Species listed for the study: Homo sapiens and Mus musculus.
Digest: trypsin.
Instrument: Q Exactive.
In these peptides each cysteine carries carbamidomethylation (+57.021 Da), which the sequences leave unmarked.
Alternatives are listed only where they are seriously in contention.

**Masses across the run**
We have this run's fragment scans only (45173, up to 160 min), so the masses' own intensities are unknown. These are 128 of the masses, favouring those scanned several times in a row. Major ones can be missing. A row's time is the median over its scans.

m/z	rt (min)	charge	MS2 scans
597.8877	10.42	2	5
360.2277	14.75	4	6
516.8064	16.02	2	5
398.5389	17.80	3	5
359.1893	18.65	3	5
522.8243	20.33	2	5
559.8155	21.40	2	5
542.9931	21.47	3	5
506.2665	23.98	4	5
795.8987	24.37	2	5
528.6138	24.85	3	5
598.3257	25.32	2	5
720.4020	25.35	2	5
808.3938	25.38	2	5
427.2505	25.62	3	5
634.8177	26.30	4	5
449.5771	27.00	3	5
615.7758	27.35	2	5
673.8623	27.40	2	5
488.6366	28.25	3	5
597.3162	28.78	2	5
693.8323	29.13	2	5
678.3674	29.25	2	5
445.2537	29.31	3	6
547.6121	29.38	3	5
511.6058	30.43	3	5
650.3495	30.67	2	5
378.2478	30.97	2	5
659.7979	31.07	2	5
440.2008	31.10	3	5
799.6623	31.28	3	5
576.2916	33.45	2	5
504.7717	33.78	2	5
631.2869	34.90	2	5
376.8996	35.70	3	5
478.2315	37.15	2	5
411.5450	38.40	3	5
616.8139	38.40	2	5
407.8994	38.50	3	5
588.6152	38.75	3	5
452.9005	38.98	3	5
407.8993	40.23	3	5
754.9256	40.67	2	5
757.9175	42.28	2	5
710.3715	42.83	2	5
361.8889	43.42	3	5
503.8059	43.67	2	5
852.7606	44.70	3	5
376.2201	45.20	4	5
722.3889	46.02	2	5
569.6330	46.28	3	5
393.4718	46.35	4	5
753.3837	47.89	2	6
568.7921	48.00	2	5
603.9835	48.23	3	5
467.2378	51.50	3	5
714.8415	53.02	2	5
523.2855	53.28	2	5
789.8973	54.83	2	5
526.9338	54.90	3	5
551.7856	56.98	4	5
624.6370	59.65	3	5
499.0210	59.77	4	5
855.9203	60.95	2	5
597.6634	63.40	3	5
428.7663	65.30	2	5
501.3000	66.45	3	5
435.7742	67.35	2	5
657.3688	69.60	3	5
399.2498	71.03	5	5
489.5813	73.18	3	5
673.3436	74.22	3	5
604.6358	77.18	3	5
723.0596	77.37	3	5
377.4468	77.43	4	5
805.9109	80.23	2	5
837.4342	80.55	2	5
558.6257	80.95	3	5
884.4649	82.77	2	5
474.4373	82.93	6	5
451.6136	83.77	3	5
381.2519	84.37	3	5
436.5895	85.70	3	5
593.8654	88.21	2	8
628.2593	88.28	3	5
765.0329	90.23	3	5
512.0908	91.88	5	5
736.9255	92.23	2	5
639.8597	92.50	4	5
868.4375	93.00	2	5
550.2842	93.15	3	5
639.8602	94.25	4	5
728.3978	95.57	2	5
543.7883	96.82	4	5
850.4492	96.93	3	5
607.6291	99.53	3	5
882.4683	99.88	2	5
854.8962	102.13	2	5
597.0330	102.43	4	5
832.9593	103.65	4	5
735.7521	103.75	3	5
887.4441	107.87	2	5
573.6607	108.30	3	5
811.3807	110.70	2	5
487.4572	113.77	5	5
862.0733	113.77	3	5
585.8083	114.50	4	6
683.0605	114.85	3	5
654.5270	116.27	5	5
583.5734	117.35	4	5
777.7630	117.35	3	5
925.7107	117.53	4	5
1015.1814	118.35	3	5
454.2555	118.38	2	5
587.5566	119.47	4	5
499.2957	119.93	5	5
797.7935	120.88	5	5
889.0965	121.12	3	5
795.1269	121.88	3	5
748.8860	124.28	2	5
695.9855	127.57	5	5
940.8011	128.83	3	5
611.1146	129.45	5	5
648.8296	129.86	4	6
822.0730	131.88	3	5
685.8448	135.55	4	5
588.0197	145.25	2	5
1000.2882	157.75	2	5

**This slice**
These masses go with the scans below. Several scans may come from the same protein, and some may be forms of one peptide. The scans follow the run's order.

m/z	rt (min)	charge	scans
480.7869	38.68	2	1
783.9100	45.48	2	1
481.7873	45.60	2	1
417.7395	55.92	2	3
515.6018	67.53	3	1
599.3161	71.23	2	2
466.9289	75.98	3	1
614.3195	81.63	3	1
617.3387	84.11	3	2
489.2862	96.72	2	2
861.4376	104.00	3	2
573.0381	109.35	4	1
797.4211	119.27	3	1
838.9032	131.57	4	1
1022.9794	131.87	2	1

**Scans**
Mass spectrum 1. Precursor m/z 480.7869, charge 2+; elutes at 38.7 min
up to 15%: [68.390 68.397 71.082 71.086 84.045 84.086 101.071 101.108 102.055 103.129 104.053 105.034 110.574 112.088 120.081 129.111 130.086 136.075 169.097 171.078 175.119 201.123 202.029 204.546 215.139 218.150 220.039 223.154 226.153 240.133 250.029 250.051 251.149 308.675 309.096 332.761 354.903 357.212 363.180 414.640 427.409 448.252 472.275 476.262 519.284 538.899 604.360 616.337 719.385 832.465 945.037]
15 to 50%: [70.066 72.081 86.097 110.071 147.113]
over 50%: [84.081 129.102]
Putative IDs: {"KLDKLGMR": 0.99}
From: Isovaleryl-CoA dehydrogenase, mitochondrial (IVD, P26440)
Peak identities: [(84.081, "imm(K-NH3)"), (86.097, "imm(L/I)"), (101.108, "a1"), (104.053, "imm(M)"), (112.088, "imm(R-NH3)"), (129.111, "imm(R)"), (175.119, "y1"), (357.212, "b3"), (363.180, "y3"), (472.275, "prec-NH3++"), (476.262, "y4"), (604.360, "y5"), (719.385, "y6"), (832.465, "y7")]

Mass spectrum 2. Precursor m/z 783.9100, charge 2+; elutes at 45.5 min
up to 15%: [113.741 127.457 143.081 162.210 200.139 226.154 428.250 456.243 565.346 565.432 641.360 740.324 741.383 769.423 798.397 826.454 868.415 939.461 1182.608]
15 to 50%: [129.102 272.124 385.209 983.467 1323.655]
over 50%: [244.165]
Putative IDs: {"AAELAKGQGPGEVDPK": 0.99}
From: NADH dehydrogenase [ubiquinone] 1 beta subcomplex subunit 7 (NDUFB7, P17568)
Peak identities: [(129.102, "y1-H2O"), (143.081, "b2"), (200.139, "AK internal"), (226.154, "y2-H2O"), (244.165, "y2"), (272.124, "b3"), (385.209, "b4"), (428.250, "a5"), (456.243, "b5"), (641.360, "b7"), (741.383, "y7"), (769.423, "b8"), (798.397, "y8"), (983.467, "y10"), (1182.608, "y12"), (1323.655, "b14")]

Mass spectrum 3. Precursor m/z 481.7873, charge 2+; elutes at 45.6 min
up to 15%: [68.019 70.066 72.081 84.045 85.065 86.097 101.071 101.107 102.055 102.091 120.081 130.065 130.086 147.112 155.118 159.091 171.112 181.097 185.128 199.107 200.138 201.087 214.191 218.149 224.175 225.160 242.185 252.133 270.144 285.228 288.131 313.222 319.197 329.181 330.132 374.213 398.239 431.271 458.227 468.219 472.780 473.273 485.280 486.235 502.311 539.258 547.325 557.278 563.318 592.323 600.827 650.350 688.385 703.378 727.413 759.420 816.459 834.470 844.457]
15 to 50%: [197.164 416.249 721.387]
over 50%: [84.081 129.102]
Putative IDs: {"KIASFPTAK": 0.99}
From: G-rich sequence factor 1 (GRSF1, Q12849)
Peak identities: [(70.066, "imm(P)"), (84.081, "imm(K-NH3)"), (86.097, "imm(L/I)"), (101.107, "a1"), (120.081, "imm(F)"), (129.102, "y1-H2O"), (130.086, "y1-NH3"), (147.112, "y1"), (200.138, "y2-H2O"), (214.191, "a2"), (218.149, "y2"), (224.175, "b2-H2O"), (225.160, "b2-NH3"), (242.185, "b2"), (252.133, "PTA-H2O internal"), (270.144, "PTA internal"), (285.228, "a3"), (313.222, "b3"), (319.197, "y3"), (398.239, "y4-H2O"), (416.249, "y4"), (472.780, "prec-H2O++"), (473.273, "prec-NH3++"), (547.325, "b5"), (563.318, "y5"), (650.350, "y6"), (703.378, "y7-H2O"), (721.387, "y7"), (727.413, "b7-H2O"), (816.459, "b8"), (834.470, "y8")]

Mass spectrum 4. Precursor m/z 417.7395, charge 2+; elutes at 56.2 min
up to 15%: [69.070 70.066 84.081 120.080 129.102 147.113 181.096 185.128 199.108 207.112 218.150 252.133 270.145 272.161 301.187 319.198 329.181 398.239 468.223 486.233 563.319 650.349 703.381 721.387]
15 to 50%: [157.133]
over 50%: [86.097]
Against scan 3, the neutral mass is about 128.10 Da lighter. Shared peaks include that scan's y1, y2, y3, y5, y6 and y7. Shifted by that mass: scan 3's b3 to 185.128 (b2 here).
Putative IDs: {"IASFPTAK": 0.99}
From: G-rich sequence factor 1 (GRSF1, Q12849)
Peak identities: [(70.066, "imm(P)"), (84.081, "imm(K-NH3)"), (86.097, "imm(L/I)"), (120.080, "imm(F)"), (129.102, "y1-H2O"), (147.113, "y1"), (157.133, "a2"), (181.096, "PT-H2O internal"), (185.128, "b2"), (199.108, "PT internal"), (218.150, "y2"), (252.133, "PTA-H2O internal"), (270.145, "PTA internal"), (272.161, "b3"), (301.187, "y3-H2O"), (319.198, "y3"), (398.239, "y4-H2O"), (563.319, "y5"), (650.349, "y6"), (703.381, "y7-H2O"), (721.387, "y7")]

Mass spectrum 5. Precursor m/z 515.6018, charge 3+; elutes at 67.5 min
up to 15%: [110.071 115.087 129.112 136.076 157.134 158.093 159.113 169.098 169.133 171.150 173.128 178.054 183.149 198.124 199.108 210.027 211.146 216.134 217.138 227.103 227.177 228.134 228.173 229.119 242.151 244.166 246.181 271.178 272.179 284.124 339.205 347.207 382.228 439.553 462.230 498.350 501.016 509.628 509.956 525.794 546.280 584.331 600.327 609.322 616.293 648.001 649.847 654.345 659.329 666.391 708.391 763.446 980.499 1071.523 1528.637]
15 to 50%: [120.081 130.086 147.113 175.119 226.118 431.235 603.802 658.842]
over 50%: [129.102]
Putative IDs: {"LPQPEGCPSKLYR": 0.99}
From: Inactive tyrosine-protein kinase 7 (PTK7, Q13308)
Peak identities: [(136.076, "imm(Y)"), (158.093, "y1-NH3"), (175.119, "y1"), (183.149, "a2"), (211.146, "b2"), (284.124, "PEG internal"), (339.205, "b3"), (382.228, "y6++"), (603.802, "y10++"), (666.391, "y5"), (763.446, "y6"), (980.499, "y8")]

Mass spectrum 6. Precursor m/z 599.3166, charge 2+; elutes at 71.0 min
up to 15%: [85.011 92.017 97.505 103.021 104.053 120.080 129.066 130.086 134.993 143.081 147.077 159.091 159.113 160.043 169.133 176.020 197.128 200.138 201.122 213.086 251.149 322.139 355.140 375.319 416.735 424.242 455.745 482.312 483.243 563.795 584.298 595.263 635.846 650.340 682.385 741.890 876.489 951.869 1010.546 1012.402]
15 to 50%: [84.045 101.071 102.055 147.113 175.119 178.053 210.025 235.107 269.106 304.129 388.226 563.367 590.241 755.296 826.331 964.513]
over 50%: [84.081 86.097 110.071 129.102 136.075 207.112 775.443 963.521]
Putative IDs: {"AYSTPDKIFR": 0.99}
From: Calcium uptake protein 1, mitochondrial (MICU1, Q9BPX6)
Peak identities: [(84.081, "imm(K-NH3)"), (86.097, "imm(L/I)"), (120.080, "imm(F)"), (136.075, "imm(Y)"), (175.119, "y1"), (207.112, "a2"), (213.086, "PD internal"), (235.107, "b2"), (304.129, "b3-H2O"), (322.139, "b3"), (388.226, "y6++"), (563.367, "y4"), (563.795, "y9++"), (775.443, "y6"), (876.489, "y7"), (963.521, "y8")]

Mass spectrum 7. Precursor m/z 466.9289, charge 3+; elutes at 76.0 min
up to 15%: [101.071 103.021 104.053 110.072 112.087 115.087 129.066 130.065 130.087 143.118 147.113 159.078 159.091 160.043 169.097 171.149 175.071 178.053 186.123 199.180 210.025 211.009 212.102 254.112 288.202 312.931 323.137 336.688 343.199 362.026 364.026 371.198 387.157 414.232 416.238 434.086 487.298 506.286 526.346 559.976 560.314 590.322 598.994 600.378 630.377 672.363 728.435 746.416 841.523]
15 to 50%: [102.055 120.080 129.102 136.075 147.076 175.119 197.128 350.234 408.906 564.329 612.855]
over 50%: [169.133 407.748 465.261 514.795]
Putative IDs: {"SSPVVN(deam)DGVVRLR": 0.99}
From: G-rich sequence factor 1 (GRSF1, Q12849)
Peak identities: [(112.087, "imm(R-NH3)"), (147.076, "a2"), (169.133, "PV-CO internal"), (175.071, "b2"), (175.119, "y1"), (197.128, "PV internal"), (254.112, "b3-H2O"), (288.202, "y2"), (350.234, "y6++"), (407.748, "y7++"), (408.906, "y11+++"), (465.261, "y8++"), (506.286, "y9-NH3++"), (514.795, "y9++"), (526.346, "y4-NH3"), (564.329, "y10++"), (612.855, "y11++")]

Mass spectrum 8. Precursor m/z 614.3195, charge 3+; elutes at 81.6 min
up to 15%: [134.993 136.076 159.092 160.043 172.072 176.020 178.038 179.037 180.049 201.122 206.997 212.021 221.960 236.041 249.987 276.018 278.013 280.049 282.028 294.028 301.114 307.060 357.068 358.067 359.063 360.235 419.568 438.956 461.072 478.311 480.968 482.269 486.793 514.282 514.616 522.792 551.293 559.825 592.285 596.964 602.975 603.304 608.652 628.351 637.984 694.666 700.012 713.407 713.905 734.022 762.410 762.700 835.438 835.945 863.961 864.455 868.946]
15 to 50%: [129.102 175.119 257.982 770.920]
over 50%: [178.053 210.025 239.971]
Putative IDs: {"NGEN(deam)GIHFLLNRDGKR": 0.90}
From: G-rich sequence factor 1 (GRSF1, Q12849)
Peak identities: [(172.072, "b2"), (175.119, "y1"), (301.114, "b3"), (360.235, "y3"), (514.282, "y13+++"), (514.616, "y13+++ isotope"), (559.825, "y9++"), (628.351, "y10++"), (713.407, "y12++"), (713.905, "y12++ isotope"), (762.410, "y13-NH3++"), (770.920, "y13++"), (835.438, "y14++"), (835.945, "y14++ isotope")]

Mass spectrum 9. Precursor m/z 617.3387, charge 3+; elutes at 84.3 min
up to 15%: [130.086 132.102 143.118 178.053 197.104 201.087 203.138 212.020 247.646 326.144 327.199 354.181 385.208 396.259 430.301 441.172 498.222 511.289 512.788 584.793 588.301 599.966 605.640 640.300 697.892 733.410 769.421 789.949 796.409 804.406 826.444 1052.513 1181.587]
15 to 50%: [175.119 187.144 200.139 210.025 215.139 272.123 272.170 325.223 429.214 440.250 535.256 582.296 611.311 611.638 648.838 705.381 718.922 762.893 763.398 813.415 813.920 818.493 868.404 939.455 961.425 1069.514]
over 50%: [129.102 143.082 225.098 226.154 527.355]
Compared with scan 2, the neutral mass is about 283.19 Da heavier. Shared peaks include that scan's b2, b3, b4 and b8. Shifted by that mass: scan 2's y2 to 527.355 (y5 here).
Putative IDs: {"AAELAKGQGPGEVDPKVAL": 0.99}
From: NADH dehydrogenase [ubiquinone] 1 beta subcomplex subunit 7 (NDUFB7, P17568)
Peak identities: [(132.102, "y1"), (143.082, "b2"), (203.138, "y2"), (272.123, "b3"), (325.223, "PKV internal"), (385.208, "b4"), (396.259, "PKVA internal"), (430.301, "y4"), (440.250, "VDPK internal"), (498.222, "PGEVD internal"), (512.788, "y10++"), (527.355, "y5"), (697.892, "y14++"), (733.410, "y15++"), (769.421, "b8"), (789.949, "y16++"), (826.444, "b9")]

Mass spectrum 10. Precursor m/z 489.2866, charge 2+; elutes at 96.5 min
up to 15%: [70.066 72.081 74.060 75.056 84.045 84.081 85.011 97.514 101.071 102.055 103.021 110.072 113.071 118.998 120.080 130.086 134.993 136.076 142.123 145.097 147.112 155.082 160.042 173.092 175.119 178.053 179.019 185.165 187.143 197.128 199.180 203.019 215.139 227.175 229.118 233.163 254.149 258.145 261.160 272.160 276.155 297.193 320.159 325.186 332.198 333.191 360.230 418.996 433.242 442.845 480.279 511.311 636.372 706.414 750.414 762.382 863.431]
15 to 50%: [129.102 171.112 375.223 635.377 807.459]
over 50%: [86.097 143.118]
Putative IDs: {"GITAFIVEK": 0.99}
From: Isovaleryl-CoA dehydrogenase, mitochondrial (IVD, P26440)
Peak identities: [(72.081, "imm(V)"), (74.060, "imm(T)"), (84.045, "imm(E-H2O)"), (84.081, "imm(K-NH3)"), (86.097, "imm(L/I)"), (102.055, "imm(E)"), (120.080, "imm(F)"), (129.102, "y1-H2O"), (130.086, "y1-NH3"), (143.118, "a2"), (145.097, "TA-CO internal"), (147.112, "y1"), (155.082, "TA-H2O internal"), (171.112, "b2"), (173.092, "TA internal"), (187.143, "IT-CO internal"), (197.128, "IT-H2O internal"), (215.139, "IT internal"), (229.118, "VE internal"), (233.163, "FI-CO internal"), (254.149, "b3-H2O"), (258.145, "y2-H2O"), (261.160, "FI internal"), (272.160, "b3"), (276.155, "y2"), (320.159, "TAF internal"), (325.186, "b4-H2O"), (332.198, "AFI internal"), (360.230, "FIV internal"), (375.223, "y3"), (433.242, "ITAF internal"), (480.279, "prec-H2O++"), (635.377, "y5"), (706.414, "y6"), (807.459, "y7")]

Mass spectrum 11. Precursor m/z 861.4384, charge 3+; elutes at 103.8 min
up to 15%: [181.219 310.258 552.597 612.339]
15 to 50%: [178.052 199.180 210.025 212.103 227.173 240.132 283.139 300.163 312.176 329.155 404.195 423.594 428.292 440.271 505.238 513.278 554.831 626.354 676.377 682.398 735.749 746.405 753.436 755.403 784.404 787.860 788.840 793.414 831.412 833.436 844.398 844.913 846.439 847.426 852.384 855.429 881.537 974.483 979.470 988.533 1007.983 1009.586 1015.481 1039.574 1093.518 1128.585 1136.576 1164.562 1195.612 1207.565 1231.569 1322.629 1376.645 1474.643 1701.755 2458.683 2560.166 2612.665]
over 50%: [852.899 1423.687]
Putative IDs: {"RGDALIEMESEQDVQKALEKHR": 0.99}
From: G-rich sequence factor 1 (GRSF1, Q12849)
Peak identities: [(312.176, "y2"), (329.155, "b3"), (440.271, "y3"), (513.278, "b5"), (554.831, "y9++"), (612.339, "y10++"), (626.354, "b6"), (676.377, "y11++"), (682.398, "y5"), (753.436, "y6"), (755.403, "b7"), (784.404, "y13++"), (855.429, "prec-H2O+++"), (881.537, "y7"), (1009.586, "y8"), (1015.481, "b9"), (1231.569, "b11"), (1474.643, "b13"), (1701.755, "b15")]

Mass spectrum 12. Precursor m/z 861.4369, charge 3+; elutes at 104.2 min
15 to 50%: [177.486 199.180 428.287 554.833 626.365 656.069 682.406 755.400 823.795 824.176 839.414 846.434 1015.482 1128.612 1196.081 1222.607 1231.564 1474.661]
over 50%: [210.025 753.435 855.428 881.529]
Same precursor as scan 11 and at about the same time. Recurring here: scan 11's b7, b9, b11, b13, y5, y6, y7 and y9++.
Putative IDs: {"RGDALIEMESEQDVQKALEKHR": 0.90}
From: G-rich sequence factor 1 (GRSF1, Q12849)
Peak identities: [(554.833, "y9++"), (626.365, "b6"), (682.406, "y5"), (753.435, "y6"), (755.400, "b7"), (855.428, "prec-H2O+++"), (881.529, "y7"), (1015.482, "b9"), (1196.081, "b21-NH3++"), (1231.564, "b11"), (1474.661, "b13")]

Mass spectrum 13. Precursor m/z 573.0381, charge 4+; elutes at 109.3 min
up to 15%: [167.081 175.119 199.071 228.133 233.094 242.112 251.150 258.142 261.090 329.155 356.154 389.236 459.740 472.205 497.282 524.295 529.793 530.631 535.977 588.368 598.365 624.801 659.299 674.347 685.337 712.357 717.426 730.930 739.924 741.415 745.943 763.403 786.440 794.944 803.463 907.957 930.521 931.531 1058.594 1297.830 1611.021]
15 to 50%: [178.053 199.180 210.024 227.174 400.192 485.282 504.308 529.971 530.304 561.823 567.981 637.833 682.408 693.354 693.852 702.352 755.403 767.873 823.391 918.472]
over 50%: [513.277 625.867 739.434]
Relative to scan 12, the neutral mass is about 293.17 Da lighter. The peaks in common include that scan's b7. Shifted by that mass: that scan's y5 to 389.236 (y3 here), y7 to 588.368 (y5 here).
Putative IDs: {"RGDALIEMESEQDVQKALEK": 0.99}
From: G-rich sequence factor 1 (GRSF1, Q12849)
Peak identities: [(258.142, "y2-H2O"), (329.155, "b3"), (389.236, "y3"), (400.192, "b4"), (472.205, "EQDV internal"), (485.282, "a5"), (513.277, "b5"), (529.793, "y9++"), (588.368, "y5"), (637.833, "y11++"), (702.352, "y12++"), (755.403, "b7"), (767.873, "y13++"), (823.391, "y14-H2O++"), (930.521, "y8"), (931.531, "y8 isotope")]

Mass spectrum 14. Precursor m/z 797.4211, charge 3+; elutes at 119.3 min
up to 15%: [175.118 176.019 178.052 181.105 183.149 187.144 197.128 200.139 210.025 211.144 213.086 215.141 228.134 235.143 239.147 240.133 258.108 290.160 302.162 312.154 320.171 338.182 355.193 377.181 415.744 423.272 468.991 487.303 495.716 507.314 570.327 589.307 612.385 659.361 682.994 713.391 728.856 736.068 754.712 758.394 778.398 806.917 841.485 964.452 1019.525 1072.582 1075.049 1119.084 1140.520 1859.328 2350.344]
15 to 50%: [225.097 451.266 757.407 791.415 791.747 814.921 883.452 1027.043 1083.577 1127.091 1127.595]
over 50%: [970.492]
Putative IDs: {"HSLLPVDDAINGLSEEQRQLR": 0.90}
From: Isovaleryl-CoA dehydrogenase, mitochondrial (IVD, P26440)
Peak identities: [(175.118, "y1"), (183.149, "LP-CO internal"), (197.128, "PV internal"), (200.139, "IN-CO internal"), (211.144, "LP internal"), (225.097, "b2"), (228.134, "IN internal"), (258.108, "EQ internal"), (312.154, "PVD internal"), (320.171, "b3-H2O"), (338.182, "b3"), (423.272, "a4"), (451.266, "b4"), (757.407, "y13++"), (791.415, "prec-H2O+++"), (791.747, "prec-NH3+++"), (814.921, "y14++"), (970.492, "y17++"), (1027.043, "y18++"), (1083.577, "y19++"), (1127.091, "y20++"), (1127.595, "y20++ isotope")]

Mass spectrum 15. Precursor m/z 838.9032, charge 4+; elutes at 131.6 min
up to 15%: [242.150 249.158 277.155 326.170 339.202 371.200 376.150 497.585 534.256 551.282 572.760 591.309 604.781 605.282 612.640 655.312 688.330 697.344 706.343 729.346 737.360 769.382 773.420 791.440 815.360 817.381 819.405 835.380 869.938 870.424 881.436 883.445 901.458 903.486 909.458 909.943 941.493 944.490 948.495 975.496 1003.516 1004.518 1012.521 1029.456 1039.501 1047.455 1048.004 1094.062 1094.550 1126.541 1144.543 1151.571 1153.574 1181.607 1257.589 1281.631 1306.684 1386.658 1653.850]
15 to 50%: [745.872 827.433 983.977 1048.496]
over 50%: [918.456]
Putative IDs: {"YLGDASVEPDPLQ(deam)MPTFPPDYGFPERKER": 0.75, "YLGDASVEPDPLQMPTFPPDYGFPERKER picked at isotope +1": 0.15}
A deamidated peptide is hard to tell from a heavier isotope of the unmodified one.
From: NADH dehydrogenase [ubiquinone] 1 beta subcomplex subunit 7 (NDUFB7, P17568)
Peak identities for the first candidate: [(249.158, "a2"), (277.155, "b2"), (326.170, "VEP internal"), (376.150, "PDY internal"), (497.585, "y12+++"), (591.309, "y9++"), (612.640, "y15+++"), (655.312, "PTFPPD internal"), (688.330, "b7-H2O"), (697.344, "y11++"), (706.343, "b7"), (737.360, "y12-NH3++"), (745.872, "y12++"), (769.382, "y19+++"), (817.381, "b8-H2O"), (819.405, "y13++"), (835.380, "b8"), (869.938, "y14++"), (909.458, "y15-H2O++"), (909.943, "y15-NH3++"), (918.456, "y15++"), (944.490, "y7-NH3"), (983.977, "y16++"), (1029.456, "b10-H2O"), (1039.501, "y17-H2O++"), (1047.455, "b10"), (1048.496, "y17++"), (1144.543, "y19-H2O++"), (1153.574, "y19++"), (1181.607, "y9"), (1257.589, "b12"), (1386.658, "b13")]

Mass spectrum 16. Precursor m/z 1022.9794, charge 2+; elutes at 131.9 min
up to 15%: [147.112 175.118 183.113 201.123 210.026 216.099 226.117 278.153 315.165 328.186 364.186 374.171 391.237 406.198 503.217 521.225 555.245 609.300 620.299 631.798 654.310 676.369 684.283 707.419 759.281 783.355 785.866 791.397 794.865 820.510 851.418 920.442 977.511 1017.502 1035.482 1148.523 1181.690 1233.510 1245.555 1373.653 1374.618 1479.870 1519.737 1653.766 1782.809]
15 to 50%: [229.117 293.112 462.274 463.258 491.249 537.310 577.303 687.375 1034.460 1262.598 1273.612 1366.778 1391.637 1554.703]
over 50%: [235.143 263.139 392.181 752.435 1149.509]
Putative IDs: {"YVEVYEINN(deam)EDVDALMK": 0.95}
From: G-rich sequence factor 1 (GRSF1, Q12849)
Peak identities: [(147.112, "y1"), (201.123, "VE-CO internal"), (229.117, "VE internal"), (235.143, "a2"), (263.139, "b2"), (278.153, "y2"), (293.112, "YE internal"), (328.186, "VEV internal"), (364.186, "a3"), (374.171, "b3-H2O"), (391.237, "y3"), (392.181, "b3"), (406.198, "YEI internal"), (462.274, "y4"), (463.258, "a4"), (491.249, "b4"), (521.225, "EVYE internal"), (577.303, "y5"), (631.798, "y11++"), (654.310, "b5"), (676.369, "y6"), (783.355, "b6"), (791.397, "y7"), (920.442, "y8"), (1149.509, "y10"), (1245.555, "y11-NH3"), (1262.598, "y11"), (1374.618, "y12-NH3"), (1391.637, "y12"), (1554.703, "y13"), (1653.766, "y14"), (1782.809, "y15")]

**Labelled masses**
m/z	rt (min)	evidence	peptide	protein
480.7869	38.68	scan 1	KLDKLGMR	IVD
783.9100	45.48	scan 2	AAELAKGQGPGEVDPK	NDUFB7
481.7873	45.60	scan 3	KIASFPTAK	GRSF1
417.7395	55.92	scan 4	IASFPTAK	GRSF1
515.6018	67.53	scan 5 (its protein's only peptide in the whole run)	LPQPEGCPSKLYR	PTK7 (rests on one peptide)
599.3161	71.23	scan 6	AYSTPDKIFR	MICU1
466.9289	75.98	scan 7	SSPVVN(deam)DGVVRLR	GRSF1
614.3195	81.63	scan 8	NGEN(deam)GIHFLLNRDGKR	GRSF1
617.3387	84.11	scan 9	AAELAKGQGPGEVDPKVAL	NDUFB7
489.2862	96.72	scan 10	GITAFIVEK	IVD
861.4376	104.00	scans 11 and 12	RGDALIEMESEQDVQKALEKHR	GRSF1
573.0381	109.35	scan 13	RGDALIEMESEQDVQKALEK	GRSF1
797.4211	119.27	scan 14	HSLLPVDDAINGLSEEQRQLR	IVD
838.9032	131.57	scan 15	YLGDASVEPDPLQ(deam)MPTFPPDYGFPERKER (uncertain)	NDUFB7
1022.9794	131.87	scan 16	YVEVYEINN(deam)EDVDALMK	GRSF1

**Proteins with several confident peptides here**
- Scans 1, 10 and 14: 3 peptides of Isovaleryl-CoA dehydrogenase, mitochondrial (IVD, P26440). These scans cover residues 33-53, 224-232 and 242-249 of its 426 residues.
- Scans 2, 9 and 15: 3 peptides of NADH dehydrogenase [ubiquinone] 1 beta subcomplex subunit 7 (NDUFB7, P17568). These scans cover residues 9-37 and 119-137 of its 137 residues.
- Scans 3, 4, 7, 8, 11, 12, 13 and 16: 7 peptides of G-rich sequence factor 1 (GRSF1, Q12849). These scans cover residues 177-214, 221-237, 243-255 and 340-348 of its 480 residues.